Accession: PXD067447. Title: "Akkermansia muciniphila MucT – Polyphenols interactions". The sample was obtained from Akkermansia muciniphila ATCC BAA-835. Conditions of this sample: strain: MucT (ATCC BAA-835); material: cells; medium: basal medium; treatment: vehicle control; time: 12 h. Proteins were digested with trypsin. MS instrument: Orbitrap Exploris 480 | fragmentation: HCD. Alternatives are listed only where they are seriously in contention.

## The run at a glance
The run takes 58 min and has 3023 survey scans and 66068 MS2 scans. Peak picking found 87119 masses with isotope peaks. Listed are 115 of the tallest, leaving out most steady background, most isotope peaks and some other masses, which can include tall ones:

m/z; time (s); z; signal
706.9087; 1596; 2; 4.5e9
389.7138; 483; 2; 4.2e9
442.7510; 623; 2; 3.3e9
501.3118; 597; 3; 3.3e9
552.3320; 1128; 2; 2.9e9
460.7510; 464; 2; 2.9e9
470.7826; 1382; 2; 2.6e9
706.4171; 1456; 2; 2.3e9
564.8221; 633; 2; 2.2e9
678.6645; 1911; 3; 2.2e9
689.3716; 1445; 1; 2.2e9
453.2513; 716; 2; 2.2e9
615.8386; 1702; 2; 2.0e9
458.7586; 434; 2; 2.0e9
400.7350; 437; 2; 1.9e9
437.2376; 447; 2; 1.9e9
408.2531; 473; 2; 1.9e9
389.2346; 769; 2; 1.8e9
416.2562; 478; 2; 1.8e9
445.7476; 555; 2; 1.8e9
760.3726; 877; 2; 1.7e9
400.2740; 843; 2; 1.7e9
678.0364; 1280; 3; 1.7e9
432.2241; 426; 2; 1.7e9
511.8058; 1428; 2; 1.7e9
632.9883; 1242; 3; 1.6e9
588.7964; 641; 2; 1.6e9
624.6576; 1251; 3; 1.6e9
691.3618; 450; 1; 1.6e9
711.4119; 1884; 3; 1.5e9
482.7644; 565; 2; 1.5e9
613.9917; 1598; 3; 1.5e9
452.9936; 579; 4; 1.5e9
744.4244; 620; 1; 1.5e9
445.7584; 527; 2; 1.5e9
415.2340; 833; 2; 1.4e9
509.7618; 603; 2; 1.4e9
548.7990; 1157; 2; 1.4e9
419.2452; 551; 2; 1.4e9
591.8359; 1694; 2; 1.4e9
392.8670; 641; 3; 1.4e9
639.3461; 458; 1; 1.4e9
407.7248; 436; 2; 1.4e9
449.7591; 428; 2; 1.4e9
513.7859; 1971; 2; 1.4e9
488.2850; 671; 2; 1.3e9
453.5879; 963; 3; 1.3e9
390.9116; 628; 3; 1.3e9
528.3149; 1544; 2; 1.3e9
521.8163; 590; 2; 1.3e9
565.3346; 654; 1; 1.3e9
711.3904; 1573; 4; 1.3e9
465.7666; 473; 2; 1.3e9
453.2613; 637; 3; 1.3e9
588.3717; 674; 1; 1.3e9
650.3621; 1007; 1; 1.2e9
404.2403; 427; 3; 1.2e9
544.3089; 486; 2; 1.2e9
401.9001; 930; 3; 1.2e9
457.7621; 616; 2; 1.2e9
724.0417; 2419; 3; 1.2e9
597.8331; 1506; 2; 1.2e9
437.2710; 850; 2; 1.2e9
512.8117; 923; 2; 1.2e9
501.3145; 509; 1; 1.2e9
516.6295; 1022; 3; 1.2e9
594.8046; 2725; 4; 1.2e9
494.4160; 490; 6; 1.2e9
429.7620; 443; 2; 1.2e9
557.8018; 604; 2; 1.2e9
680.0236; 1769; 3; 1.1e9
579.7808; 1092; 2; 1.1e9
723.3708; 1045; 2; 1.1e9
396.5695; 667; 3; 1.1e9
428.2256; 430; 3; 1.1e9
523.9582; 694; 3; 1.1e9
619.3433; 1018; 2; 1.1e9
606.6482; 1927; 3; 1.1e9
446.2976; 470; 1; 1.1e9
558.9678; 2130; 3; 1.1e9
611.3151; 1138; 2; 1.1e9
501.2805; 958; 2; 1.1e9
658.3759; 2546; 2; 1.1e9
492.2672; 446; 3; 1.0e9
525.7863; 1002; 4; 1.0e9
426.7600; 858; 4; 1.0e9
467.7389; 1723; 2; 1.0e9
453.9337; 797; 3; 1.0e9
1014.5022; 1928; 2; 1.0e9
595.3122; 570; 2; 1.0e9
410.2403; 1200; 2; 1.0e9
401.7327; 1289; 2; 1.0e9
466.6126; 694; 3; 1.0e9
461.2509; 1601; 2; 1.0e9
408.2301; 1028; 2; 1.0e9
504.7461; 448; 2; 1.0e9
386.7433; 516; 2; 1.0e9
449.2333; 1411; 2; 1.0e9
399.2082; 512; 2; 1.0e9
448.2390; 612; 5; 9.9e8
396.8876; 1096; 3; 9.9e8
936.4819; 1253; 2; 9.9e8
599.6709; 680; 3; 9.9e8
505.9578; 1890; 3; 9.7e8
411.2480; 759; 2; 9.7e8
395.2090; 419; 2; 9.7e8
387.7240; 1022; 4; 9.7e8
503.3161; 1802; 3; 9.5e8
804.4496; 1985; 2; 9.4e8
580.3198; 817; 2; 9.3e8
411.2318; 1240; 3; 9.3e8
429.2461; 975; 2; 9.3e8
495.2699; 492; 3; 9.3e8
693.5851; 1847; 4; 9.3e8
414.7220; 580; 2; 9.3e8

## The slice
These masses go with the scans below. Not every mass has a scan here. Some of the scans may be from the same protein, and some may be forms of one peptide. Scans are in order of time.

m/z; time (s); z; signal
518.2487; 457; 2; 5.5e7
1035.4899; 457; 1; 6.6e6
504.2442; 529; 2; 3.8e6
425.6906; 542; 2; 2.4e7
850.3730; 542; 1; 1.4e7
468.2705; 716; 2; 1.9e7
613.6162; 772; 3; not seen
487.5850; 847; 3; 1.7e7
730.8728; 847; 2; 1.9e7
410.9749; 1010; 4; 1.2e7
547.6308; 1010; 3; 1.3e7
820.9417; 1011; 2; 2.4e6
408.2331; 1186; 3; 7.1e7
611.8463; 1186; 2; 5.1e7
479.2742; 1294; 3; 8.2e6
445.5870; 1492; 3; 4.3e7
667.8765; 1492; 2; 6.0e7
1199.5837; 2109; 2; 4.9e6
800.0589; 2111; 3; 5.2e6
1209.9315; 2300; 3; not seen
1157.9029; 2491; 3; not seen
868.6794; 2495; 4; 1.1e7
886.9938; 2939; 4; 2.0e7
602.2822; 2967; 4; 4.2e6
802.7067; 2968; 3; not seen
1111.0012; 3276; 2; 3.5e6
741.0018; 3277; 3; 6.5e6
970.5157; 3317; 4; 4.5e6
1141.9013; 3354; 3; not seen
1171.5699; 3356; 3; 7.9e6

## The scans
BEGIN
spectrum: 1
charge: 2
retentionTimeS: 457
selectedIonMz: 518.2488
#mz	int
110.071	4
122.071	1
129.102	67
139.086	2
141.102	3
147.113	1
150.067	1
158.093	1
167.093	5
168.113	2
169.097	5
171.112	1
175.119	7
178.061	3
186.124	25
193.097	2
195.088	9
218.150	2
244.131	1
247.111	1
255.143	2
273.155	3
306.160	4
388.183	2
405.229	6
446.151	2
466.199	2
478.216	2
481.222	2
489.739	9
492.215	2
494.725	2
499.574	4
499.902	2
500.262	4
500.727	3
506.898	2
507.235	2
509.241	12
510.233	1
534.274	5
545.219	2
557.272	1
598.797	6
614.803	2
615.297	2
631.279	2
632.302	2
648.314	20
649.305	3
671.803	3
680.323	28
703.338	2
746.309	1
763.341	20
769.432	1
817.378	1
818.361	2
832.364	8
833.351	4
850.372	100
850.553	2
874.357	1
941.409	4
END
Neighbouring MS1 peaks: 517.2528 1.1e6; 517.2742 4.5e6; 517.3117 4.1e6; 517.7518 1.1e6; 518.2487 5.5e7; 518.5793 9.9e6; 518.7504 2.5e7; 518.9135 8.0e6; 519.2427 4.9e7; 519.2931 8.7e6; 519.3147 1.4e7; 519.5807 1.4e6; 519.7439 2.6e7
Annotated peaks:
m/z 158.093: y1-NH3
m/z 168.113: b2-H2O
m/z 169.097: b2-NH3
m/z 175.119: y1
m/z 186.124: b2
m/z 255.143: b3-H2O
m/z 273.155: b3
m/z 306.160: y2
m/z 388.183: b4
m/z 405.229: y3
m/z 446.151: int SDNE
m/z 481.222: y8-NH3++
m/z 489.739: y8++
m/z 509.241: p-H2O++
m/z 534.274: y4
m/z 648.314: y5
m/z 746.309: y6-NH3
m/z 763.341: y6
m/z 832.364: y7-H2O
m/z 833.351: y7-NH3
m/z 850.372: y7
Putative IDs:
#1 GKSDNEVMR (prob. 99%)
Protein: Glutamate dehydrogenase (Amuc_2051, B2UP90)

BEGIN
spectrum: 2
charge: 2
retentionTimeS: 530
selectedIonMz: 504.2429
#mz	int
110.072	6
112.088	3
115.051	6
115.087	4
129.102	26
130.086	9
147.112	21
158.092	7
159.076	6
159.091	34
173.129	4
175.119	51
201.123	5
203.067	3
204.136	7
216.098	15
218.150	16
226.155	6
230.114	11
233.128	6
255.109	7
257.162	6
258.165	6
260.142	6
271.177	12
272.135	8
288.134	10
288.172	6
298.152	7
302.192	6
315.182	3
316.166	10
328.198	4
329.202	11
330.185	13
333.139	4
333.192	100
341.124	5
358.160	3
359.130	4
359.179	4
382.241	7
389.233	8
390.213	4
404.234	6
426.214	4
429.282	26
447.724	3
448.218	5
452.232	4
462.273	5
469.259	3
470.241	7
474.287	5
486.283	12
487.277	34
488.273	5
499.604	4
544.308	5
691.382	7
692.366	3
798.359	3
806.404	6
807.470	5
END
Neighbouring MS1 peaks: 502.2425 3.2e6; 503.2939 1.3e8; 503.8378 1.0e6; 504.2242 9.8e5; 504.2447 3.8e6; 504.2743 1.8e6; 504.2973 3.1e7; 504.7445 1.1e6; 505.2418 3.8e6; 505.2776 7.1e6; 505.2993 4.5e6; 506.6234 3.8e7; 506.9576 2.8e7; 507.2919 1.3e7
Annotated peaks:
m/z 115.051: b2
m/z 129.102: y1-H2O
m/z 130.086: y1-NH3
m/z 147.112: y1
m/z 204.136: y2
m/z 429.282: y4
m/z 544.308: y5
m/z 691.382: y6
m/z 806.404: y7
Putative IDs:
#1 GGSDFDPKGK (prob. 90%)
Protein: Glutamate dehydrogenase (Amuc_2051, B2UP90)

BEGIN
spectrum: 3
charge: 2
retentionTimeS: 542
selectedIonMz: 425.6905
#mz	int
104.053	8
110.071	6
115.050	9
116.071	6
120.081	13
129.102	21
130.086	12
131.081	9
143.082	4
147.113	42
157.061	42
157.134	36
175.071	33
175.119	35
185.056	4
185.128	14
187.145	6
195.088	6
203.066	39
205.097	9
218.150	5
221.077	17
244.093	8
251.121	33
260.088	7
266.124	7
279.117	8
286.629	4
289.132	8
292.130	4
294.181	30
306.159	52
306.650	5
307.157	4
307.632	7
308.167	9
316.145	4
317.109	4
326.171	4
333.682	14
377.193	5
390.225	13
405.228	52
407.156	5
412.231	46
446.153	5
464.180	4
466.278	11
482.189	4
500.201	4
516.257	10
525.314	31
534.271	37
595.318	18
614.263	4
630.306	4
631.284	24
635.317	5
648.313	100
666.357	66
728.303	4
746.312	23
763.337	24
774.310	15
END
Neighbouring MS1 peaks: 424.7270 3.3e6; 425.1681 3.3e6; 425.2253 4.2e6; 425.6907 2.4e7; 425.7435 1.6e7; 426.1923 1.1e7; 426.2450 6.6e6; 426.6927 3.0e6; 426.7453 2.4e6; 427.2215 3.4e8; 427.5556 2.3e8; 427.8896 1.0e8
Against scan 1, this peptide measures about 185.12 Da lighter. The peaks in common include scan 1's y1, y2, y3, y4, y5 and y6. Shifted by that mass: that scan's b4 to 203.066 (b2 here).
Annotated peaks:
m/z 104.053: immonium M
m/z 175.071: a2
m/z 175.119: y1
m/z 185.056: b2-H2O
m/z 203.066: b2
m/z 244.093: int NE
m/z 289.132: y2-NH3
m/z 306.159: y2
m/z 316.145: y5-NH3++
m/z 317.109: b3
m/z 405.228: y3
m/z 446.153: b4
m/z 516.257: y4-H2O
m/z 534.271: y4
m/z 630.306: y5-H2O
m/z 631.284: y5-NH3
m/z 648.313: y5
m/z 746.312: y6-NH3
m/z 763.337: y6
Putative IDs:
#1 SDNEVMR (prob. 99%)
Protein: Glutamate dehydrogenase (Amuc_2051, B2UP90)

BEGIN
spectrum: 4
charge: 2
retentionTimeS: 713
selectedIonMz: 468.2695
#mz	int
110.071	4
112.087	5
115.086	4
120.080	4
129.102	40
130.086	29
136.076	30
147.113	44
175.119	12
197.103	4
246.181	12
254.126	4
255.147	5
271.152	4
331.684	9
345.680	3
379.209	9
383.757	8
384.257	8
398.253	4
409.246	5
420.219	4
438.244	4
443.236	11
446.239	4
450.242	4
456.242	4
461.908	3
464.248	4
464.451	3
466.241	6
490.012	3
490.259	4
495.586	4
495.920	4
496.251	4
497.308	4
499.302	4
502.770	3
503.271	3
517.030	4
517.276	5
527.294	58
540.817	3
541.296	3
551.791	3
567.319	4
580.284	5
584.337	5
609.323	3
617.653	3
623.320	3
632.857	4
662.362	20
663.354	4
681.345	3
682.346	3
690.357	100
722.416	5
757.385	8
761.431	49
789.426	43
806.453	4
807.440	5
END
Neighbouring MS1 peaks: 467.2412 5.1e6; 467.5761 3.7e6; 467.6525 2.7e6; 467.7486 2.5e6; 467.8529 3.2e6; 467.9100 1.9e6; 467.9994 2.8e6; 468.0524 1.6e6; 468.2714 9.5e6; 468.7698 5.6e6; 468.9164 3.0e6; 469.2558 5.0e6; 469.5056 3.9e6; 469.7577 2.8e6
Annotated peaks:
m/z 112.087: immonium R-NH3
m/z 129.102: y1-H2O
m/z 130.086: y1-NH3
m/z 136.076: immonium Y
m/z 147.113: y1
m/z 197.103: b2-NH3
m/z 246.181: y2
m/z 255.147: b5-H2O++
m/z 345.680: b6++
m/z 398.253: b4
m/z 409.246: y3
m/z 499.302: a5
m/z 527.294: b5
m/z 609.323: y5
m/z 662.362: a6
m/z 690.357: b6
m/z 722.416: y6
m/z 761.431: a7
m/z 789.426: b7
Putative IDs:
#1 GRIAEYVK (prob. 99%)
Protein: Glutamate dehydrogenase (Amuc_2051, B2UP90)

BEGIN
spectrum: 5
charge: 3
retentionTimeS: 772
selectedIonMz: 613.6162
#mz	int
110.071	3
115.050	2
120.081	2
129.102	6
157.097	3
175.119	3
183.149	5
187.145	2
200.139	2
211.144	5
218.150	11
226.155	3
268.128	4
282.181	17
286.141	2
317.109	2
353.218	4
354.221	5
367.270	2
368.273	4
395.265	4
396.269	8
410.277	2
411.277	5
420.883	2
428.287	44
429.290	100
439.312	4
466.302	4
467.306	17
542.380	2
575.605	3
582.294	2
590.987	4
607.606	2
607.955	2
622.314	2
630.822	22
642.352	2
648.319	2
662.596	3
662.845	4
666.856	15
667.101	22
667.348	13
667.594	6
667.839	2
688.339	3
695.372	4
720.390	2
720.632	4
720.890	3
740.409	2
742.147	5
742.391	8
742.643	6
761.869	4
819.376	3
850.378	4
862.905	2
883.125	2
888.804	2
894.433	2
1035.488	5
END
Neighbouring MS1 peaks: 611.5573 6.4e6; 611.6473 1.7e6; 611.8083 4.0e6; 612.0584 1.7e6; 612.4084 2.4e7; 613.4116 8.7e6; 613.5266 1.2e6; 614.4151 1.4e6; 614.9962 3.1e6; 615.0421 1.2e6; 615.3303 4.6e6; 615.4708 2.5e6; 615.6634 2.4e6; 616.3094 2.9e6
Relative to scan 1, the neutral mass is about 803.34 Da heavier. Recurring here: scan 1's y1, y5 and y7.
Annotated peaks:
m/z 115.050: b2
m/z 120.081: immonium F
m/z 175.119: y1
m/z 317.109: b4
m/z 575.605: y15+++
m/z 582.294: y10++
m/z 607.606: p-H2O+++
m/z 622.314: y11-NH3++
m/z 630.822: y11++
m/z 648.319: y5
m/z 688.339: y12++
m/z 761.869: y13++
m/z 819.376: y14++
m/z 850.378: y7
m/z 862.905: y15++
m/z 1035.488: y9
Putative IDs:
#1 GGSDFDPKGKSDNEVMR (prob. 90%)
Protein: Glutamate dehydrogenase (Amuc_2051, B2UP90)

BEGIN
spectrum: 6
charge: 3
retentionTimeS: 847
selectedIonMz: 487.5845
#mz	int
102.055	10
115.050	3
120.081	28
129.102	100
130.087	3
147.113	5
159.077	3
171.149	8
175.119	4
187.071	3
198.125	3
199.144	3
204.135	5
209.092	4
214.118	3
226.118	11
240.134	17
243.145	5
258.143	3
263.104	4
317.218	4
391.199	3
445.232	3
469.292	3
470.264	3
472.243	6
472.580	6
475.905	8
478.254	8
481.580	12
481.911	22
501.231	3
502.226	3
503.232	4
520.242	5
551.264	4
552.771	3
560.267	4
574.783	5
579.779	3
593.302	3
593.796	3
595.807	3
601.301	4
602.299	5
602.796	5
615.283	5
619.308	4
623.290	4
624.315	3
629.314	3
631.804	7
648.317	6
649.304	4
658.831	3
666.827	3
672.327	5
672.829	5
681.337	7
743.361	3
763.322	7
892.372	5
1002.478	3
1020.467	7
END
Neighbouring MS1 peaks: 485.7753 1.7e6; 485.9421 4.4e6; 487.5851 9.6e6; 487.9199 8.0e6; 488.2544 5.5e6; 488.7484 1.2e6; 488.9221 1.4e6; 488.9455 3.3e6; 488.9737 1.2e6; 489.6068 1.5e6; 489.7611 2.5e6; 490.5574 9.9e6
Annotated peaks:
m/z 120.081: immonium F
m/z 129.102: y1-H2O
m/z 130.087: y1-NH3
m/z 147.113: y1
m/z 258.143: y2-NH3
m/z 391.199: int KDF
m/z 472.243: b4
m/z 481.580: p-H2O+++
m/z 481.911: p-NH3+++
m/z 552.771: y9++
m/z 593.796: b10++
m/z 601.301: b5-H2O
m/z 619.308: b5
m/z 649.304: b11-NH3++
Putative IDs:
#1 DLKDFTATFFQK (prob. 90%)
Protein: Type I restriction enzyme endonuclease subunit (CXU09_10740, A0AAP8NK20)

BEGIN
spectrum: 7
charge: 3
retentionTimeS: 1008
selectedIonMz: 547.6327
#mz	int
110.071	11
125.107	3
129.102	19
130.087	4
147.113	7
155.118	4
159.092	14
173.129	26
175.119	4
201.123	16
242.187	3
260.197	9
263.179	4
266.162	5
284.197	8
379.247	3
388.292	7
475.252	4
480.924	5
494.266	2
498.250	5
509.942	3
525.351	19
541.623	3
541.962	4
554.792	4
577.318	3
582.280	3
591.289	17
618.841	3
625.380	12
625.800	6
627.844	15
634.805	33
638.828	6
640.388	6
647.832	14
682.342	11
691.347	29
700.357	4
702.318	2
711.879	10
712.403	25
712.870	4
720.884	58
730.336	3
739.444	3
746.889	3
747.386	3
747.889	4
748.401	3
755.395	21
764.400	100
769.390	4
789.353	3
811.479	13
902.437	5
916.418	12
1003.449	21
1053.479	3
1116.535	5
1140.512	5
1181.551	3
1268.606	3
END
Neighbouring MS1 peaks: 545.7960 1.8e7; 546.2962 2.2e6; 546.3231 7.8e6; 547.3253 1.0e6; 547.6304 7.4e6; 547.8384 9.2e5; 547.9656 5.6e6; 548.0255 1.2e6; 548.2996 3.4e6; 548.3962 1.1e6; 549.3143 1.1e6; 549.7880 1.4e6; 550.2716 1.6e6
Annotated peaks:
m/z 110.071: immonium H
m/z 129.102: y1-H2O
m/z 130.087: y1-NH3
m/z 147.113: y1
m/z 159.092: immonium W
m/z 173.129: a2
m/z 201.123: b2
m/z 242.187: y2-H2O
m/z 260.197: y2
m/z 263.179: y4++
m/z 266.162: int HK
m/z 379.247: int HKL
m/z 388.292: y3
m/z 480.924: y11+++
m/z 525.351: y4
m/z 541.623: p-H2O+++
m/z 541.962: p-H2O+++ isotope
m/z 577.318: y9++
m/z 618.841: y10-H2O++
m/z 627.844: y10++
m/z 682.342: b11-H2O++
m/z 691.347: b11++
m/z 711.879: y11-H2O++
m/z 720.884: y11++
m/z 739.444: y6
m/z 747.889: b12++
m/z 764.400: y12++
m/z 902.437: b7
m/z 1116.535: b9
Putative IDs:
#1 LSWTREEVDHKLK (prob. 99%)
Protein: Glutamate dehydrogenase (Amuc_2051, B2UP90)

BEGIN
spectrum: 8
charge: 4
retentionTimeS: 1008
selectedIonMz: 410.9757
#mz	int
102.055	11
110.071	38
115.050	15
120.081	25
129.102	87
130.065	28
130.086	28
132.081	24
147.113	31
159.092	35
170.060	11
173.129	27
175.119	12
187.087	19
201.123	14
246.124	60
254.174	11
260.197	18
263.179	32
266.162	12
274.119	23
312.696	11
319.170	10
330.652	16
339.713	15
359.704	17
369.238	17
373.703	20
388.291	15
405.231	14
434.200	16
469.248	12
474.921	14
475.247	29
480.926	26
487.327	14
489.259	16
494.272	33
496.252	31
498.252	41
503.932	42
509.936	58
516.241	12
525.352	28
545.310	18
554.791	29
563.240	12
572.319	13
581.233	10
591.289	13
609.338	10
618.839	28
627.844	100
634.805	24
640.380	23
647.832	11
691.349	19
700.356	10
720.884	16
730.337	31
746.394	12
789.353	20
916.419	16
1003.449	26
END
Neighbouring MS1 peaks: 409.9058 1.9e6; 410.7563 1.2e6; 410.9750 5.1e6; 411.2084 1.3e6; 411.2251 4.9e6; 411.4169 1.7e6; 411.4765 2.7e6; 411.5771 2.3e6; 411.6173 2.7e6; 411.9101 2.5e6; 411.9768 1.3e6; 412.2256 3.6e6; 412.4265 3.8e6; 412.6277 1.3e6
The same neutral mass as scan 7, at another charge and at about the same time. Shared peaks include that scan's y1, y2, y3, y4, y4++, y10++, y11++ and y11+++.
Annotated peaks:
m/z 102.055: immonium E
m/z 110.071: immonium H
m/z 129.102: y1-H2O
m/z 130.086: y1-NH3
m/z 147.113: y1
m/z 159.092: immonium W
m/z 173.129: a2
m/z 201.123: b2
m/z 260.197: y2
m/z 263.179: y4++
m/z 388.291: y3
m/z 480.926: y11+++
m/z 494.272: int DHKL
m/z 509.936: y12+++
m/z 516.241: int TREE
m/z 525.352: y4
m/z 618.839: y10-H2O++
m/z 627.844: y10++
m/z 640.380: y5
m/z 691.349: b11++
m/z 720.884: y11++
Putative IDs:
#1 LSWTREEVDHKLK (prob. 99%)
Protein: Glutamate dehydrogenase (Amuc_2051, B2UP90)

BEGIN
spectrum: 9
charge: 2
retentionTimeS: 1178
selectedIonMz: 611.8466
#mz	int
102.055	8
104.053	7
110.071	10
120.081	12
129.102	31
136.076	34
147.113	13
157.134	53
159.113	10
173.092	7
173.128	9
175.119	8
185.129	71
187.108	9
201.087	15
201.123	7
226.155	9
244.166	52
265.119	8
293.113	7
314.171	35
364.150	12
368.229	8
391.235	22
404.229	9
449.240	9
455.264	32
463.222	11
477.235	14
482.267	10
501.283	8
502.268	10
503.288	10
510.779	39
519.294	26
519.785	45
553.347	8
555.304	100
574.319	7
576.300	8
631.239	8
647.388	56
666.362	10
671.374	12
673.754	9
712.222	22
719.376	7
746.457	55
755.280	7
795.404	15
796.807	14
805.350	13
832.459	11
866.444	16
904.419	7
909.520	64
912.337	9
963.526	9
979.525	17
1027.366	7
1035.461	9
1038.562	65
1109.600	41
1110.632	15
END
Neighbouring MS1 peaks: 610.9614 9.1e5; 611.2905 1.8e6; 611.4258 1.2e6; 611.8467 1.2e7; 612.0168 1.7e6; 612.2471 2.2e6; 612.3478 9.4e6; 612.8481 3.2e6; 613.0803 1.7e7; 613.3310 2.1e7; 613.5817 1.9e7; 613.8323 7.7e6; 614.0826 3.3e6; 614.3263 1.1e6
Annotated peaks:
m/z 102.055: immonium E
m/z 120.081: immonium F
m/z 129.102: y1-H2O
m/z 136.076: immonium Y
m/z 147.113: y1
m/z 157.134: a2
m/z 173.092: int AE-CO
m/z 185.129: b2
m/z 201.087: int AE
m/z 226.155: y2-H2O
m/z 244.166: y2
m/z 265.119: int EY-CO
m/z 293.113: int EY
m/z 314.171: b3
m/z 364.150: int AEY
m/z 391.235: y3
m/z 404.229: int KQF
m/z 449.240: a4
m/z 455.264: y7++
m/z 463.222: int AEYV
m/z 477.235: b4
m/z 501.283: y4-H2O
m/z 502.268: y4-NH3
m/z 510.779: y8-H2O++
m/z 519.294: y4
m/z 519.785: y8++
m/z 555.304: y9++
m/z 576.300: b5
m/z 647.388: y5
m/z 746.457: y6
m/z 832.459: b7
m/z 909.520: y7
m/z 979.525: b8
m/z 1038.562: y8
m/z 1109.600: y9
Putative IDs:
#1 IAEYVKQFPK (prob. 99%)
Protein: Glutamate dehydrogenase (Amuc_2051, B2UP90)

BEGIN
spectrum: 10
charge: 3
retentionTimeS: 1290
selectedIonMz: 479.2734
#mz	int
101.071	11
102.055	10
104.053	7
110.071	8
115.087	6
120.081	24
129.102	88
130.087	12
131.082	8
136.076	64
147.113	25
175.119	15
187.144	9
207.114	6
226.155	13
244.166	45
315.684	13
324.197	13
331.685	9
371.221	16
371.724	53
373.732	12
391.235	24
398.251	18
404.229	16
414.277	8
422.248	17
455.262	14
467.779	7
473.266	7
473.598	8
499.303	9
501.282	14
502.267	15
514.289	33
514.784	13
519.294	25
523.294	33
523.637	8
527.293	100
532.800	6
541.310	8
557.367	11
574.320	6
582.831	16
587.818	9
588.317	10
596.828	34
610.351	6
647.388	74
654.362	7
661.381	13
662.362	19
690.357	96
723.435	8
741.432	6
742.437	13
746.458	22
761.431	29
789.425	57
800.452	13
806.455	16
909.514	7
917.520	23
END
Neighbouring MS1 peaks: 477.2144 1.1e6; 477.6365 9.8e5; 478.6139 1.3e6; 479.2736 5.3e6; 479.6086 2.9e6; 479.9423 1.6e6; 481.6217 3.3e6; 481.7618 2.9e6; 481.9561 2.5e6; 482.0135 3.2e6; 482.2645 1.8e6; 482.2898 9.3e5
Relative to scan 9, the neutral mass is about 213.12 Da heavier. Recurring here: scan 9's y1, y2, y3, y4, y5, y6, y7 and y7++. Shifted by that mass: that scan's b2 to 398.251 (b4 here), b3 to 527.293 (b5 here), b4 to 690.357 (b6 here), b5 to 789.425 (b7 here).
Annotated peaks:
m/z 101.071: immonium Q
m/z 102.055: immonium E
m/z 120.081: immonium F
m/z 129.102: y1-H2O
m/z 130.087: y1-NH3
m/z 136.076: immonium Y
m/z 147.113: y1
m/z 226.155: y2-H2O
m/z 244.166: y2
m/z 315.684: y5-NH3++
m/z 324.197: y5++
m/z 373.732: y6++
m/z 391.235: y3
m/z 398.251: b4
m/z 404.229: int KQF
m/z 455.262: y7++
m/z 473.266: p-H2O+++
m/z 473.598: p-NH3+++
m/z 501.282: y4-H2O
m/z 502.267: y4-NH3
m/z 514.289: b9-H2O++
m/z 514.784: b9-NH3++
m/z 519.294: y4
m/z 523.294: b9++
m/z 527.293: b5
m/z 587.818: b10-H2O++
m/z 588.317: b10-NH3++
m/z 596.828: b10++
m/z 647.388: y5
m/z 662.362: a6
m/z 690.357: b6
m/z 746.458: y6
m/z 761.431: a7
m/z 789.425: b7
m/z 909.514: y7
m/z 917.520: b8
Putative IDs:
#1 GRIAEYVKQFPK (prob. 99%)
Protein: Glutamate dehydrogenase (Amuc_2051, B2UP90)

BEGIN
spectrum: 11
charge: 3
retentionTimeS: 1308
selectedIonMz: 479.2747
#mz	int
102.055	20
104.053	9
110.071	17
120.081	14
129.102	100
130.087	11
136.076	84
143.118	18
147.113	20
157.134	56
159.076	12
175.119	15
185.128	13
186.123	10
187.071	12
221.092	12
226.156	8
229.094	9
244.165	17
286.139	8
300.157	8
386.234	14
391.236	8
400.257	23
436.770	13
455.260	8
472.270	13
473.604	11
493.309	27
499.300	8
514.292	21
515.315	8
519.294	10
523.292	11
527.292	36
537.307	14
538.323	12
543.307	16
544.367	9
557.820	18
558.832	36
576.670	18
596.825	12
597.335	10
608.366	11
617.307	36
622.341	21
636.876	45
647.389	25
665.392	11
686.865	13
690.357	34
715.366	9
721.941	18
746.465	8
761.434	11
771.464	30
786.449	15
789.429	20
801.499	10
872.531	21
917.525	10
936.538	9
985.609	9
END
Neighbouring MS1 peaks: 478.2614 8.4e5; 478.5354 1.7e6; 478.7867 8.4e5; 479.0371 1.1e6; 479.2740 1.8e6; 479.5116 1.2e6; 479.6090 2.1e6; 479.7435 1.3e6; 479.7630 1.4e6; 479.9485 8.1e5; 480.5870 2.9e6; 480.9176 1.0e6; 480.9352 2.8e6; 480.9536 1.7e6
The same precursor as scan 10 and at about the same time. The peaks in common include scan 10's b10++, y1, y2, y3, y4, y5, y6 and y7++.
Annotated peaks:
m/z 102.055: immonium E
m/z 120.081: immonium F
m/z 129.102: y1-H2O
m/z 130.087: y1-NH3
m/z 136.076: immonium Y
m/z 147.113: y1
m/z 226.156: y2-H2O
m/z 244.165: y2
m/z 391.236: y3
m/z 455.260: y7++
m/z 473.604: p-NH3+++
m/z 499.300: a5
m/z 514.292: b9-H2O++
m/z 519.294: y4
m/z 523.292: b9++
m/z 527.292: b5
m/z 596.825: b10++
m/z 647.389: y5
m/z 690.357: b6
m/z 746.465: y6
m/z 761.434: a7
m/z 789.429: b7
m/z 917.525: b8
Putative IDs:
#1 GRIAEYVKQFPK (prob. 99%)
Protein: Glutamate dehydrogenase (Amuc_2051, B2UP90)

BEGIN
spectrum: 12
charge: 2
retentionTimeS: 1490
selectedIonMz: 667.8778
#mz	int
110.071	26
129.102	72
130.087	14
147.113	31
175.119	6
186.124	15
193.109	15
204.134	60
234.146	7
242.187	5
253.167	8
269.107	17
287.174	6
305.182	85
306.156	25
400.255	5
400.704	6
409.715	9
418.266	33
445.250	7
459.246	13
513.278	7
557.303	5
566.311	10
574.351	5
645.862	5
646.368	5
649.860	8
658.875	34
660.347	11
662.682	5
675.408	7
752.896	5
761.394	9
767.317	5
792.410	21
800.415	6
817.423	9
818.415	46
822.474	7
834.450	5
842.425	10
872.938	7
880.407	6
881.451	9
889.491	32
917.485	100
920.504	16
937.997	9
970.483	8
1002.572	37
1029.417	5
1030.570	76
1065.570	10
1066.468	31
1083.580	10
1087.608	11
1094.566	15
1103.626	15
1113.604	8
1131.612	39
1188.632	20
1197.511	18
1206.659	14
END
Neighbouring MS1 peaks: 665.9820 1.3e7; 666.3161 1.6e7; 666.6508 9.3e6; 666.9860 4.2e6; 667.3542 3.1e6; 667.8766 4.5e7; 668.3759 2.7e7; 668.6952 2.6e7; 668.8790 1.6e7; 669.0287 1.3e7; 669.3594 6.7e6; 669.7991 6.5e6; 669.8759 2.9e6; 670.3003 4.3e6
Annotated peaks:
m/z 129.102: y1-H2O
m/z 130.087: y1-NH3
m/z 147.113: y1
m/z 186.124: y2-H2O
m/z 204.134: y2
m/z 253.167: b2-NH3
m/z 287.174: y3-H2O
m/z 305.182: y3
m/z 400.255: y4-H2O
m/z 400.704: b7-H2O++
m/z 409.715: b7++
m/z 418.266: y4
m/z 459.246: b8++
m/z 513.278: b4
m/z 557.303: b10-H2O++
m/z 566.311: b10++
m/z 574.351: y6
m/z 658.875: p-H2O++
m/z 660.347: b5
m/z 675.408: y7
m/z 761.394: b6
m/z 818.415: b7
m/z 822.474: y8
m/z 889.491: a8
m/z 917.485: b8
m/z 1002.572: a9
m/z 1030.570: b9
m/z 1103.626: a10
m/z 1113.604: b10-H2O
m/z 1131.612: b10
m/z 1188.632: b11
Putative IDs:
#1 IRNEFTGVLTGK (prob. 99%)
Protein: Glutamate dehydrogenase (Amuc_2051, B2UP90)
Further peaks fit a co-eluting peptide: KLQEDIDQIKSATEVASK (3+, m/z 668.36): y2 234.146, b2 242.187, y8 792.410, b7 842.425, y9 920.504, b8 970.483

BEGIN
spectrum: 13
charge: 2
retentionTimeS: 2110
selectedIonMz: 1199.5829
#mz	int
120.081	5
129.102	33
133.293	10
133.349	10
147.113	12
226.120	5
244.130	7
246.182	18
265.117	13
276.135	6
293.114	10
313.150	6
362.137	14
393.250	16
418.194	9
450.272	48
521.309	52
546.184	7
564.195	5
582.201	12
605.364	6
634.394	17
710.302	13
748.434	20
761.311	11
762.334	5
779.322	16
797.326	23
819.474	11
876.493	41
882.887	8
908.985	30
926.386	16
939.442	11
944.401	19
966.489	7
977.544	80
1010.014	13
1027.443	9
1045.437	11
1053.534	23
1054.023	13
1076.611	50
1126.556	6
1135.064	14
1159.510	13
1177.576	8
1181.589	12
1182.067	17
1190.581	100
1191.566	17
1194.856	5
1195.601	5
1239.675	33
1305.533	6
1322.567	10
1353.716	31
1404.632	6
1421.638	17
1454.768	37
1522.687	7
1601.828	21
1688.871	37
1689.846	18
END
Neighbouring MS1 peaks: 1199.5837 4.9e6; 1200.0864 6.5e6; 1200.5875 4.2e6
Annotated peaks:
m/z 120.081: immonium F
m/z 129.102: y1-H2O
m/z 147.113: y1
m/z 244.130: int DK
m/z 246.182: y2
m/z 265.117: a2
m/z 276.135: int AGF
m/z 293.114: b2
m/z 362.137: b3-H2O
m/z 393.250: y3
m/z 418.194: int SSDK
m/z 450.272: y4
m/z 521.309: y5
m/z 564.195: b5-H2O
m/z 582.201: b5
m/z 634.394: y6
m/z 710.302: b6
m/z 748.434: y7
m/z 779.322: b7-H2O
m/z 797.326: b7
m/z 819.474: y8
m/z 876.493: y9
m/z 882.887: b16++
m/z 908.985: y17++
m/z 926.386: b8-H2O
m/z 939.442: b17++
m/z 944.401: b8
m/z 966.489: y18++
m/z 977.544: y10
m/z 1010.014: y19++
m/z 1027.443: b9-H2O
m/z 1045.437: b9
m/z 1053.534: y20++
m/z 1076.611: y11
m/z 1126.556: y21-NH3++
m/z 1135.064: y21++
m/z 1190.581: p-H2O++
m/z 1239.675: y12
m/z 1305.533: b11-NH3
m/z 1322.567: b11
m/z 1353.716: y13
m/z 1421.638: b12
m/z 1454.768: y14
m/z 1522.687: b13
m/z 1601.828: y15
m/z 1688.871: y16
Putative IDs:
#1 EYSSDKSFTNYVTGANIAGFVK (prob. 99%)
Protein: Glutamate dehydrogenase (Amuc_2051, B2UP90)

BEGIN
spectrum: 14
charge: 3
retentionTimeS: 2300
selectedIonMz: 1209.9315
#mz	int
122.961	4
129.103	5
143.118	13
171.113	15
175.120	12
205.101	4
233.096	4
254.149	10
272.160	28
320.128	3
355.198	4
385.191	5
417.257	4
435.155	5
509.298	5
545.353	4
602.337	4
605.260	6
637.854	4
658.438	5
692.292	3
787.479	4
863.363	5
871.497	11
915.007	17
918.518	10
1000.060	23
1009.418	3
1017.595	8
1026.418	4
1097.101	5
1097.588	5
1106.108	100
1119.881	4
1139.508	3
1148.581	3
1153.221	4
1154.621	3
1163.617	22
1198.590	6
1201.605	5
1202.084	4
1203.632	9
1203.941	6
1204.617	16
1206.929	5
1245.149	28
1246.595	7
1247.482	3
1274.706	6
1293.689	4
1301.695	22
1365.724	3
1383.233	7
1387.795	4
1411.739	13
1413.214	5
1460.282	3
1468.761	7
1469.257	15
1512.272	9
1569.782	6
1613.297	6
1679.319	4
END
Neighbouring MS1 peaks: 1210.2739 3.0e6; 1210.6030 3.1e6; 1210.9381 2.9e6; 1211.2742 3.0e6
Annotated peaks:
m/z 143.118: a2
m/z 171.113: b2
m/z 175.120: y1
m/z 205.101: int TM-CO
m/z 233.096: int TM
m/z 254.149: b3-H2O
m/z 272.160: b3
m/z 320.128: int TMS
m/z 355.198: int PEK
m/z 385.191: b4-H2O
m/z 417.257: y3
m/z 435.155: int TMSD
m/z 509.298: y8++
m/z 545.353: y4
m/z 602.337: y9++
m/z 605.260: b6
m/z 637.854: y10++
m/z 658.438: y5
m/z 692.292: b7
m/z 787.479: y6
m/z 863.363: b9
m/z 871.497: y14++
m/z 915.007: y15++
m/z 918.518: y7
m/z 1000.060: y17++
m/z 1017.595: y8
m/z 1026.418: b10
m/z 1097.101: y19-H2O++
m/z 1097.588: y19-NH3++
m/z 1106.108: y19++
m/z 1139.508: b11
m/z 1154.621: y20-H2O++
m/z 1163.617: y20++
m/z 1203.941: p-H2O+++
m/z 1245.149: y21++
m/z 1274.706: y10
m/z 1301.695: y22++
m/z 1383.233: y23++
m/z 1387.795: y11
m/z 1411.739: y24++
m/z 1468.761: y25++
m/z 1469.257: y25++ isotope
m/z 1512.272: y26++
m/z 1569.782: y27++
m/z 1613.297: y28++
Putative IDs:
#1 AVTMSDSNGYIYDPDGISPEKLAWVMELKNKR (prob. 99%)
Protein: Glutamate dehydrogenase (Amuc_2051, B2UP90)

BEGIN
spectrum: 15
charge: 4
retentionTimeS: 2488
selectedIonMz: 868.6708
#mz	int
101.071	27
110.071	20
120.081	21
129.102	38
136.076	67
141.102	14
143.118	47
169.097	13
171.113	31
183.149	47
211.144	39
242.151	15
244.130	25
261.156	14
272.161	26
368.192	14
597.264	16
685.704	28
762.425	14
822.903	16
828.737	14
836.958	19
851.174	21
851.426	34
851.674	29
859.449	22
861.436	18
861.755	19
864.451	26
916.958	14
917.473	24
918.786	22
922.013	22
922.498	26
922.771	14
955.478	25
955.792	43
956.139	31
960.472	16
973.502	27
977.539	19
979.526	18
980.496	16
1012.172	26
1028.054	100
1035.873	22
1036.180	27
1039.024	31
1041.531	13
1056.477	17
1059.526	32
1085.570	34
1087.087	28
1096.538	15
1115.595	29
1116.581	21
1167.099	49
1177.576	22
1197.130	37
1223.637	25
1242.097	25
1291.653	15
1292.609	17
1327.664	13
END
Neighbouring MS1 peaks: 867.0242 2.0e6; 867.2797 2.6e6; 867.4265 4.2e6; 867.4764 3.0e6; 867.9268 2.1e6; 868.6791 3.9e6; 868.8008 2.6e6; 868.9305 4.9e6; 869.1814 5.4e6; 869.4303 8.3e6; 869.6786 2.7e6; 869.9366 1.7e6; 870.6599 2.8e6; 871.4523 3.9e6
Compared with scan 14, the neutral mass is about 156.12 Da lighter. The peaks in common include that scan's b2 and b3. Shifted by that mass, divided by the ion's charge: that scan's y15++ to 836.958 (y14++ here), y17++ to 922.013 (y16++ here), y19++ to 1028.054 (y18++ here), y20++ to 1085.570 (y19++ here), y21++ to 1167.099 (y20++ here).
Annotated peaks:
m/z 129.102: y1-H2O
m/z 136.076: immonium Y
m/z 143.118: a2
m/z 171.113: b2
m/z 244.130: y2-NH3
m/z 261.156: y2
m/z 272.161: b3
m/z 685.704: y18+++
m/z 762.425: y6
m/z 836.958: y14++
m/z 922.013: y16++
m/z 979.526: y17++
m/z 1028.054: y18++
m/z 1085.570: y19++
m/z 1167.099: y20++
m/z 1223.637: y21++
Putative IDs:
#1 AVTMSDSNGYIYDPDGISPEKLAWVMELKNK (prob. 90%)
Protein: Glutamate dehydrogenase (Amuc_2051, B2UP90)

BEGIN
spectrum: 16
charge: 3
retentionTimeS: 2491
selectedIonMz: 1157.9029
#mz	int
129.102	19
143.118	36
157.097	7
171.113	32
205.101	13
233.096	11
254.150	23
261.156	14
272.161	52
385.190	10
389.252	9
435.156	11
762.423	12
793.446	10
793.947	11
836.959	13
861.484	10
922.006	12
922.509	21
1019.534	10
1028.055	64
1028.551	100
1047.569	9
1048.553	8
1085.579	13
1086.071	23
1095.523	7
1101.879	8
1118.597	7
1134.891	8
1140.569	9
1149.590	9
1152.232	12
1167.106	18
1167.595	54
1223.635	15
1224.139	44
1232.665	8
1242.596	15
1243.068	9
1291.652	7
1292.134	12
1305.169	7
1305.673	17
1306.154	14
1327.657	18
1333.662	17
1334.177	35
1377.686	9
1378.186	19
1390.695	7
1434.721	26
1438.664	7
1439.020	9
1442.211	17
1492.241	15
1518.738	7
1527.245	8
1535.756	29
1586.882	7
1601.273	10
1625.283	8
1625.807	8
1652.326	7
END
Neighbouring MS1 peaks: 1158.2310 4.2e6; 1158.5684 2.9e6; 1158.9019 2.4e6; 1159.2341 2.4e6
The same neutral mass as scan 15, in a different charge state and at about the same time. Shared peaks include scan 15's y2, y6, y14++, y16++, y18++, y19++, y20++ and y21++.
Annotated peaks:
m/z 129.102: y1-H2O
m/z 143.118: a2
m/z 171.113: b2
m/z 254.150: b3-H2O
m/z 261.156: y2
m/z 272.161: b3
m/z 385.190: b4-H2O
m/z 389.252: y3
m/z 435.156: int TMSD
m/z 762.423: y6
m/z 793.446: y13++
m/z 793.947: y13++ isotope
m/z 836.959: y14++
m/z 861.484: y7
m/z 922.006: y16++
m/z 922.509: y16++ isotope
m/z 1019.534: y18-NH3++
m/z 1028.055: y18++
m/z 1028.551: y18++ isotope
m/z 1047.569: y8
m/z 1085.579: y19++
m/z 1118.597: y9
m/z 1152.232: p-NH3+++
m/z 1167.106: y20++
m/z 1223.635: y21++
m/z 1224.139: y21++ isotope
m/z 1305.169: y22++
m/z 1305.673: y22++ isotope
m/z 1333.662: y23++
m/z 1390.695: y24++
Putative IDs:
#1 AVTMSDSNGYIYDPDGISPEKLAWVMELKNK (prob. 99%)
Protein: Glutamate dehydrogenase (Amuc_2051, B2UP90)

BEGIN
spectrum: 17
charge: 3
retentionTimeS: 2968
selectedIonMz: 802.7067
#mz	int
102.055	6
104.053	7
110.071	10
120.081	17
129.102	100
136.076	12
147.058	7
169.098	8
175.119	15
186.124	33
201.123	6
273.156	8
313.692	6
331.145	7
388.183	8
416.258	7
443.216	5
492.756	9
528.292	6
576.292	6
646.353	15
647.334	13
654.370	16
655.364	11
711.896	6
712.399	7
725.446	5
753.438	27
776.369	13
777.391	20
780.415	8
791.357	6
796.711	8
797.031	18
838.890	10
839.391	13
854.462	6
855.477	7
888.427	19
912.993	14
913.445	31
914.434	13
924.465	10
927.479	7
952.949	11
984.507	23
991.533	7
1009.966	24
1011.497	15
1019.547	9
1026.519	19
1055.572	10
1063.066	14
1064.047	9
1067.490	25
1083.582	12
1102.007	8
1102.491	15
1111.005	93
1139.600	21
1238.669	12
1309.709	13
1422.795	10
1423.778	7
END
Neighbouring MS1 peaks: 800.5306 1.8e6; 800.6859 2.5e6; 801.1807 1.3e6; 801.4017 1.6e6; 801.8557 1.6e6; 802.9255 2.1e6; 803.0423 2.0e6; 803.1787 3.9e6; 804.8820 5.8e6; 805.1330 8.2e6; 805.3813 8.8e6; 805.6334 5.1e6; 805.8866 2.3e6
Relative to scan 1, the neutral mass is about 1370.62 Da heavier. Recurring here: that scan's b2, b3, b4 and y1.
Annotated peaks:
m/z 102.055: immonium E
m/z 104.053: immonium M
m/z 120.081: immonium F
m/z 169.098: b2-NH3
m/z 175.119: y1
m/z 186.124: b2
m/z 273.156: b3
m/z 388.183: b4
m/z 416.258: y3
m/z 646.353: y5
m/z 777.391: y6
m/z 796.711: p-H2O+++
m/z 797.031: p-NH3+++
m/z 838.890: y13++
m/z 839.391: y13++ isotope
m/z 888.427: y14++
m/z 924.465: y7
m/z 952.949: y15++
m/z 1009.966: y16++
m/z 1011.497: y8
m/z 1067.490: y17++
m/z 1102.007: y18-H2O++
m/z 1102.491: y18-NH3++
m/z 1111.005: y18++
Putative IDs:
#1 GKSDNEVMRFCQSFMTELQR (prob. 99%)
Protein: Glutamate dehydrogenase (Amuc_2051, B2UP90)

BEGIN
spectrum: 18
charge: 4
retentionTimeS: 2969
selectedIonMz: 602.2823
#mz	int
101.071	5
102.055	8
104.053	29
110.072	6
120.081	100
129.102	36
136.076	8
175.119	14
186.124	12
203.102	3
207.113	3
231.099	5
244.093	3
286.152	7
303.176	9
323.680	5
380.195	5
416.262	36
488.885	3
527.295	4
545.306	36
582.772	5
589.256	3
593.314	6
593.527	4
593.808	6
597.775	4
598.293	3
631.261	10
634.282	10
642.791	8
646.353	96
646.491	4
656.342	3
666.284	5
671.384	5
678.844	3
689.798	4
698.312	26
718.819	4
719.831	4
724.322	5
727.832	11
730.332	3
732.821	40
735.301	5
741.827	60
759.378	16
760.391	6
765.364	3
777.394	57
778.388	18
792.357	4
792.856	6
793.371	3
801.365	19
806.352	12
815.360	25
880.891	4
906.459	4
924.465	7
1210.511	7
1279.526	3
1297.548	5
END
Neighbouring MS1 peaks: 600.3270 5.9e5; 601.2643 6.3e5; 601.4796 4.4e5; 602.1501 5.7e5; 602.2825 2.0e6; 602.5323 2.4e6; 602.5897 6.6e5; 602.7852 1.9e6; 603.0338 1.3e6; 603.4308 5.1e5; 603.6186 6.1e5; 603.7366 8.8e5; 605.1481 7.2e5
Same neutral mass as scan 17, at another charge and at about the same time. Shared peaks include scan 17's b2, y1, y3, y5, y6 and y7.
Annotated peaks:
m/z 101.071: immonium Q
m/z 102.055: immonium E
m/z 104.053: immonium M
m/z 120.081: immonium F
m/z 175.119: y1
m/z 186.124: b2
m/z 203.102: int TE-CO
m/z 231.099: int TE
m/z 244.093: int NE
m/z 286.152: y2-NH3
m/z 303.176: y2
m/z 323.680: y5++
m/z 380.195: y6-H2O++
m/z 416.262: y3
m/z 527.295: y4-H2O
m/z 545.306: y4
m/z 582.772: b10++
m/z 597.775: p-H2O++++
m/z 634.282: b11++
m/z 646.353: y5
m/z 689.798: b12-NH3++
m/z 698.312: b12++
m/z 730.332: b7
m/z 732.821: b13-H2O++
m/z 741.827: b13++
m/z 759.378: y6-H2O
m/z 777.394: y6
m/z 806.352: b14-H2O++
m/z 815.360: b14++
m/z 880.891: b15++
m/z 906.459: y7-H2O
m/z 924.465: y7
Putative IDs:
#1 GKSDNEVMRFCQSFMTELQR (prob. 99%)
Protein: Glutamate dehydrogenase (Amuc_2051, B2UP90)

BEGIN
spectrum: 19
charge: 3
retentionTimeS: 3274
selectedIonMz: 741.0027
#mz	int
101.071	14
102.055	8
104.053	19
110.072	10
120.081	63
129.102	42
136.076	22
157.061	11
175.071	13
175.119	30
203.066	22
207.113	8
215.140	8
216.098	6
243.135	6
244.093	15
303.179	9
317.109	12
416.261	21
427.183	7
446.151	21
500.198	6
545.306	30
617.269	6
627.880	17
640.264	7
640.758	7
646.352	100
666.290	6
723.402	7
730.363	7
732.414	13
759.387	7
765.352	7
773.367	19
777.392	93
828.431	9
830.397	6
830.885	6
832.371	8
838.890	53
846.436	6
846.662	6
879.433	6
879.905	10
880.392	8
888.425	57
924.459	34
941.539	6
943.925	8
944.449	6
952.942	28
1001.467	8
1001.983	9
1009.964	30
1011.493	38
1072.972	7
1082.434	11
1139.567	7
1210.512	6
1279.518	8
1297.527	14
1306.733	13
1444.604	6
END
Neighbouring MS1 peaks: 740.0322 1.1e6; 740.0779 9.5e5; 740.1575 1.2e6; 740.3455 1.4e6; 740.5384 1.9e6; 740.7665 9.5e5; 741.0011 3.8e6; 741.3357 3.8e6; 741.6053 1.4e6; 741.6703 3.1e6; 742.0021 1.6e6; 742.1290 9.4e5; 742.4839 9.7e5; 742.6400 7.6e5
Compared with scan 17, this peptide measures about 185.11 Da lighter. Recurring here: that scan's y5, y6, y7, y8, y13++, y14++, y15++ and y16++. Moved by the same mass: that scan's b4 to 203.066 (b2 here).
Annotated peaks:
m/z 101.071: immonium Q
m/z 102.055: immonium E
m/z 104.053: immonium M
m/z 120.081: immonium F
m/z 175.071: a2
m/z 175.119: y1
m/z 203.066: b2
m/z 215.140: int EL-CO
m/z 216.098: int QS
m/z 243.135: int EL
m/z 244.093: int NE
m/z 303.179: y2
m/z 317.109: b3
m/z 416.261: y3
m/z 446.151: b4
m/z 545.306: y4
m/z 640.264: b11-H2O++
m/z 640.758: b11-NH3++
m/z 646.352: y5
m/z 759.387: y6-H2O
m/z 773.367: y12++
m/z 777.392: y6
m/z 832.371: b7
m/z 838.890: y13++
m/z 879.905: y14-NH3++
m/z 888.425: y14++
m/z 924.459: y7
m/z 952.942: y15++
m/z 1009.964: y16++
m/z 1011.493: y8
m/z 1082.434: b9
m/z 1210.512: b10
m/z 1279.518: b11-H2O
m/z 1297.527: b11
m/z 1444.604: b12
Putative IDs:
#1 SDNEVMRFCQSFMTELQR (prob. 99%)
Protein: Glutamate dehydrogenase (Amuc_2051, B2UP90)

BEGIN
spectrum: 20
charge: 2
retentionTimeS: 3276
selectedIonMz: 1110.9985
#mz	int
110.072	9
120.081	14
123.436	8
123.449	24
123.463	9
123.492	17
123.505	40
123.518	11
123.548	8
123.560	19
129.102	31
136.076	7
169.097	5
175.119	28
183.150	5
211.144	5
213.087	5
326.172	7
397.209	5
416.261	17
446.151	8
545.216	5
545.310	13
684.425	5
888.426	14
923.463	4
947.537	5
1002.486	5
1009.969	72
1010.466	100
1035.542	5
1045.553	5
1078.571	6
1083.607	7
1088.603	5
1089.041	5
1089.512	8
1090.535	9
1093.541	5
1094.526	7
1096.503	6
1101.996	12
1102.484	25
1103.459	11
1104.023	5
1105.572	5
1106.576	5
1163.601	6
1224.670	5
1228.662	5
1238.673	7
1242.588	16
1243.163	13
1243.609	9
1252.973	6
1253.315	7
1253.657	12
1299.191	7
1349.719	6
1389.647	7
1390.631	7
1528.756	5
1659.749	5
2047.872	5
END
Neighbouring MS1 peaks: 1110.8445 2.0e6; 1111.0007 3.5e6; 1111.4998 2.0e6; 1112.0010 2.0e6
The same neutral mass as scan 19, in a different charge state and at about the same time. Recurring here: that scan's b4, y1, y3, y4, y14++ and y16++.
Annotated peaks:
m/z 120.081: immonium F
m/z 175.119: y1
m/z 416.261: y3
m/z 446.151: b4
m/z 545.216: b5
m/z 545.310: y4
m/z 888.426: y14++
m/z 1009.969: y16++
m/z 1010.466: y16++ isotope
m/z 1101.996: p-H2O++
m/z 1102.484: p-NH3++
m/z 1389.647: y11
m/z 1659.749: y13-NH3
Putative IDs:
#1 SDNEVMRFCQSFMTELQR (prob. 90%)
Protein: Glutamate dehydrogenase (Amuc_2051, B2UP90)

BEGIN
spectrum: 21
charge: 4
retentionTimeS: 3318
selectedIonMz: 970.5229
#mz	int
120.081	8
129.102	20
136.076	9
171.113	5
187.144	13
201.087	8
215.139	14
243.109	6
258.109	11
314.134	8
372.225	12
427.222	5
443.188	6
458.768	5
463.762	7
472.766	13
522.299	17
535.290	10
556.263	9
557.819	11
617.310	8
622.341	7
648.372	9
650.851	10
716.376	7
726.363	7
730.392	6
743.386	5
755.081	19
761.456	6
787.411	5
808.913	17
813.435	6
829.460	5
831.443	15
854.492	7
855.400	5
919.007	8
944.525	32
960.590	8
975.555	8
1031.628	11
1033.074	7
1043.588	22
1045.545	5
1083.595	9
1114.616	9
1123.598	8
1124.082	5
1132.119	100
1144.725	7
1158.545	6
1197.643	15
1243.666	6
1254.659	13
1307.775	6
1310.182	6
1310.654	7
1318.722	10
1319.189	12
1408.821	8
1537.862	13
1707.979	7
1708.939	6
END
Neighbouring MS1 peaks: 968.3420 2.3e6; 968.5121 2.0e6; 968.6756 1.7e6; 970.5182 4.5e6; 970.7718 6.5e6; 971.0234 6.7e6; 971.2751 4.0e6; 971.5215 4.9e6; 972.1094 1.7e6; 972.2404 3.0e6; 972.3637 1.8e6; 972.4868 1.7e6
Annotated peaks:
m/z 129.102: y1-H2O
m/z 136.076: immonium Y
m/z 171.113: int VA
m/z 187.144: a2
m/z 201.087: int AE
m/z 215.139: b2
m/z 243.109: int GAN
m/z 258.109: int AEG
m/z 314.134: int PTD
m/z 372.225: y4
m/z 427.222: int PTDL
m/z 463.762: b9-H2O++
m/z 472.766: b9++
m/z 522.299: b10++
m/z 535.290: y5
m/z 556.263: int PTDLE
m/z 557.819: b11++
m/z 622.341: b12++
m/z 648.372: y6
m/z 650.851: b13++
m/z 730.392: b7
m/z 743.386: b15++
m/z 755.081: y21+++
m/z 761.456: y7
m/z 808.913: b16++
m/z 813.435: b8-H2O
m/z 831.443: b8
m/z 854.492: y16++
m/z 919.007: y17++
m/z 944.525: b9
m/z 960.590: y9
m/z 975.555: y18++
m/z 1031.628: y10
m/z 1033.074: y19++
m/z 1043.588: b10
m/z 1083.595: y20++
m/z 1123.598: y21-NH3++
m/z 1132.119: y21++
m/z 1144.725: y11
m/z 1197.643: y22++
m/z 1243.666: b12
m/z 1254.659: y23++
m/z 1307.775: y12
m/z 1310.182: y25-NH3++
m/z 1408.821: y13
m/z 1537.862: y14
m/z 1707.979: y16
Putative IDs:
#1 TLIKNGCTLVAEGANMPTDLEGIETYLAAKILYGPAK (prob. 90%)
Protein: Glutamate dehydrogenase (Amuc_2051, B2UP90)

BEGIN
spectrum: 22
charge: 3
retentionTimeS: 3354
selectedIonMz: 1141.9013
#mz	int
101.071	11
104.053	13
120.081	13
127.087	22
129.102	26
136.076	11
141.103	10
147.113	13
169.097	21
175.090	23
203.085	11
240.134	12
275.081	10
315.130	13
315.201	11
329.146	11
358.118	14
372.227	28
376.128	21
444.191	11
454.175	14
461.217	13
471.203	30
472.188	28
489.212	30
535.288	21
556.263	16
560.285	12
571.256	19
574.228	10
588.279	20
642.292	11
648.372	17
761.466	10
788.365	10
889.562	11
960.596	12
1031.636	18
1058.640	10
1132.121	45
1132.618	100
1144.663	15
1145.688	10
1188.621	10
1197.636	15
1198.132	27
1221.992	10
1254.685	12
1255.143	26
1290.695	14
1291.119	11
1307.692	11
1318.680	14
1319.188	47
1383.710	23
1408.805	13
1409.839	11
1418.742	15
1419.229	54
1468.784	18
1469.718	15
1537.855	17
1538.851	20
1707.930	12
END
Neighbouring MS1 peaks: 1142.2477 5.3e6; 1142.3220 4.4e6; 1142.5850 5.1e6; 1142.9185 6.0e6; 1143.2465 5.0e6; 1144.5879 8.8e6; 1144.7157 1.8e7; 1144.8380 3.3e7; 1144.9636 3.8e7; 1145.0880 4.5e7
Relative to scan 21, this peptide measures about 455.38 Da lighter. Recurring here: that scan's y6, y7, y9, y10, y13, y14, y21++ and y22++.
Annotated peaks:
m/z 104.053: immonium M
m/z 129.102: y1-H2O
m/z 136.076: immonium Y
m/z 141.103: int PA-CO
m/z 147.113: y1
m/z 169.097: int PA
m/z 275.081: b3
m/z 315.201: y3
m/z 329.146: int AEGA
m/z 358.118: b4-H2O
m/z 372.227: y4
m/z 376.128: b4
m/z 444.191: int NMPT
m/z 461.217: a5
m/z 471.203: b5-H2O
m/z 472.188: b5-NH3
m/z 489.212: b5
m/z 535.288: y5
m/z 556.263: int PTDLE
m/z 560.285: a6
m/z 571.256: b6-NH3
m/z 588.279: b6
m/z 642.292: b7-NH3
m/z 648.372: y6
m/z 761.466: y7
m/z 788.365: b8
m/z 889.562: y8
m/z 960.596: y9
m/z 1031.636: y10
m/z 1132.121: y21++
m/z 1132.618: y21++ isotope
m/z 1188.621: y22-H2O++
m/z 1197.636: y22++
m/z 1198.132: y22++ isotope
m/z 1318.680: y25++
m/z 1408.805: y13
m/z 1418.742: y27++
m/z 1537.855: y14
m/z 1538.851: y14 isotope
Putative IDs:
#1 NGCTLVAEGANMPTDLEGIETYLAAKILYGPAK (prob. 90%)
Protein: Glutamate dehydrogenase (Amuc_2051, B2UP90)

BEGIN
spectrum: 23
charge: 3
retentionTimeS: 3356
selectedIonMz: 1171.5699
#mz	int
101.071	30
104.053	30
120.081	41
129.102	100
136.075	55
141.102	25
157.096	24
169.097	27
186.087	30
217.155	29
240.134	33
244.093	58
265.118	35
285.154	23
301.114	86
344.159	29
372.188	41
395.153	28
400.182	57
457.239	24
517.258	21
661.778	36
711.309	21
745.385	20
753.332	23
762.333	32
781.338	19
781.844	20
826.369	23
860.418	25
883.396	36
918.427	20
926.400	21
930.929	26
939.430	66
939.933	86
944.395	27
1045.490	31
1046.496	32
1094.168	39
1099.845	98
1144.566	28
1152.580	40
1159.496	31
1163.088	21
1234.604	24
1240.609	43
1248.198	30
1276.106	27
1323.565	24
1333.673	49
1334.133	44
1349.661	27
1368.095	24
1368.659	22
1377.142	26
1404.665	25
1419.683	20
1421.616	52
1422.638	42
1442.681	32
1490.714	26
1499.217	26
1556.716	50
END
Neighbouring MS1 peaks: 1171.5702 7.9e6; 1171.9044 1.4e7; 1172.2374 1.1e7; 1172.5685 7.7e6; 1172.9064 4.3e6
Relative to scan 13, this peptide measures about 1114.54 Da heavier. The peaks in common include scan 13's b8, b12 and b17++.
Annotated peaks:
m/z 101.071: immonium Q
m/z 104.053: immonium M
m/z 120.081: immonium F
m/z 136.075: immonium Y
m/z 217.155: y2
m/z 265.118: a2
m/z 285.154: int QGV
m/z 301.114: int DQG
m/z 400.182: int DQGV
m/z 517.258: y5
m/z 661.778: b11++
m/z 711.309: b12++
m/z 745.385: y14-H2O++
m/z 753.332: b13-NH3++
m/z 781.338: b14-H2O++
m/z 781.844: b14-NH3++
m/z 926.400: b8-H2O
m/z 930.929: b17-NH3++
m/z 939.430: b17++
m/z 939.933: b17++ isotope
m/z 944.395: b8
m/z 1159.496: b10
m/z 1234.604: y24++
m/z 1349.661: y26-H2O++
m/z 1421.616: b12
Putative IDs:
#1 EYSSDKSFTNYVTGANIAGFVKVADSMIDQGVV (prob. 90%)
Protein: Glutamate dehydrogenase (Amuc_2051, B2UP90)

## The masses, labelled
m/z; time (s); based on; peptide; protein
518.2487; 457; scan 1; GKSDNEVMR; Glutamate dehydrogenase (B2UP90)
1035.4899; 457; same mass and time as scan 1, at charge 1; GKSDNEVMR; Glutamate dehydrogenase (B2UP90)
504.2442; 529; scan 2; GGSDFDPKGK; Glutamate dehydrogenase (B2UP90)
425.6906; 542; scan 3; SDNEVMR; Glutamate dehydrogenase (B2UP90)
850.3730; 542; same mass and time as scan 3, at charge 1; SDNEVMR; Glutamate dehydrogenase (B2UP90)
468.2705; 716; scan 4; GRIAEYVK; Glutamate dehydrogenase (B2UP90)
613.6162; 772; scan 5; GGSDFDPKGKSDNEVMR; Glutamate dehydrogenase (B2UP90)
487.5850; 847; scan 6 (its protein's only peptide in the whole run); DLKDFTATFFQK; Type I restriction enzyme endonuclease subunit (A0AAP8NK20) (rests on one peptide)
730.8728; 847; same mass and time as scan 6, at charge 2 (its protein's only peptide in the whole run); DLKDFTATFFQK; Type I restriction enzyme endonuclease subunit (A0AAP8NK20) (rests on one peptide)
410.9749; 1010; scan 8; LSWTREEVDHKLK; Glutamate dehydrogenase (B2UP90)
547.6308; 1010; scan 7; LSWTREEVDHKLK; Glutamate dehydrogenase (B2UP90)
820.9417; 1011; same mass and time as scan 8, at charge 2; LSWTREEVDHKLK; Glutamate dehydrogenase (B2UP90)
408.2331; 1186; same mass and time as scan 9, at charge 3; IAEYVKQFPK; Glutamate dehydrogenase (B2UP90)
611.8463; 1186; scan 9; IAEYVKQFPK; Glutamate dehydrogenase (B2UP90)
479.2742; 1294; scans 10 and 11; GRIAEYVKQFPK; Glutamate dehydrogenase (B2UP90)
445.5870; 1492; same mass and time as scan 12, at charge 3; IRNEFTGVLTGK; Glutamate dehydrogenase (B2UP90)
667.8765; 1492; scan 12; IRNEFTGVLTGK; Glutamate dehydrogenase (B2UP90)
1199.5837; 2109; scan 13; EYSSDKSFTNYVTGANIAGFVK; Glutamate dehydrogenase (B2UP90)
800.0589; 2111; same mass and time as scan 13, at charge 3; EYSSDKSFTNYVTGANIAGFVK; Glutamate dehydrogenase (B2UP90)
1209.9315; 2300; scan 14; AVTMSDSNGYIYDPDGISPEKLAWVMELKNKR; Glutamate dehydrogenase (B2UP90)
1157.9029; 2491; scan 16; AVTMSDSNGYIYDPDGISPEKLAWVMELKNK; Glutamate dehydrogenase (B2UP90)
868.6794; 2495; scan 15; AVTMSDSNGYIYDPDGISPEKLAWVMELKNK; Glutamate dehydrogenase (B2UP90)
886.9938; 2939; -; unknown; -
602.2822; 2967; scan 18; GKSDNEVMRFCQSFMTELQR; Glutamate dehydrogenase (B2UP90)
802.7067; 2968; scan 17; GKSDNEVMRFCQSFMTELQR; Glutamate dehydrogenase (B2UP90)
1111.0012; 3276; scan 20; SDNEVMRFCQSFMTELQR; Glutamate dehydrogenase (B2UP90)
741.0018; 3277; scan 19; SDNEVMRFCQSFMTELQR; Glutamate dehydrogenase (B2UP90)
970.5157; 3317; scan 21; TLIKNGCTLVAEGANMPTDLEGIETYLAAKILYGPAK; Glutamate dehydrogenase (B2UP90)
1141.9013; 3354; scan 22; NGCTLVAEGANMPTDLEGIETYLAAKILYGPAK; Glutamate dehydrogenase (B2UP90)
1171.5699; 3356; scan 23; EYSSDKSFTNYVTGANIAGFVKVADSMIDQGVV; Glutamate dehydrogenase (B2UP90)

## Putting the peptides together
- Scans 1, 2, 3, 4, 5, 7, 8, 9, 10, 11, 12, 13, 14, 15, 16, 17, 18, 19, 20, 21, 22 and 23: 17 peptides of Glutamate dehydrogenase (Amuc_2051, B2UP90). These scans cover residues 128-155, 185-196, 257-288, 290-301, 334-370, 391-403 and 419-451 of its 451 residues.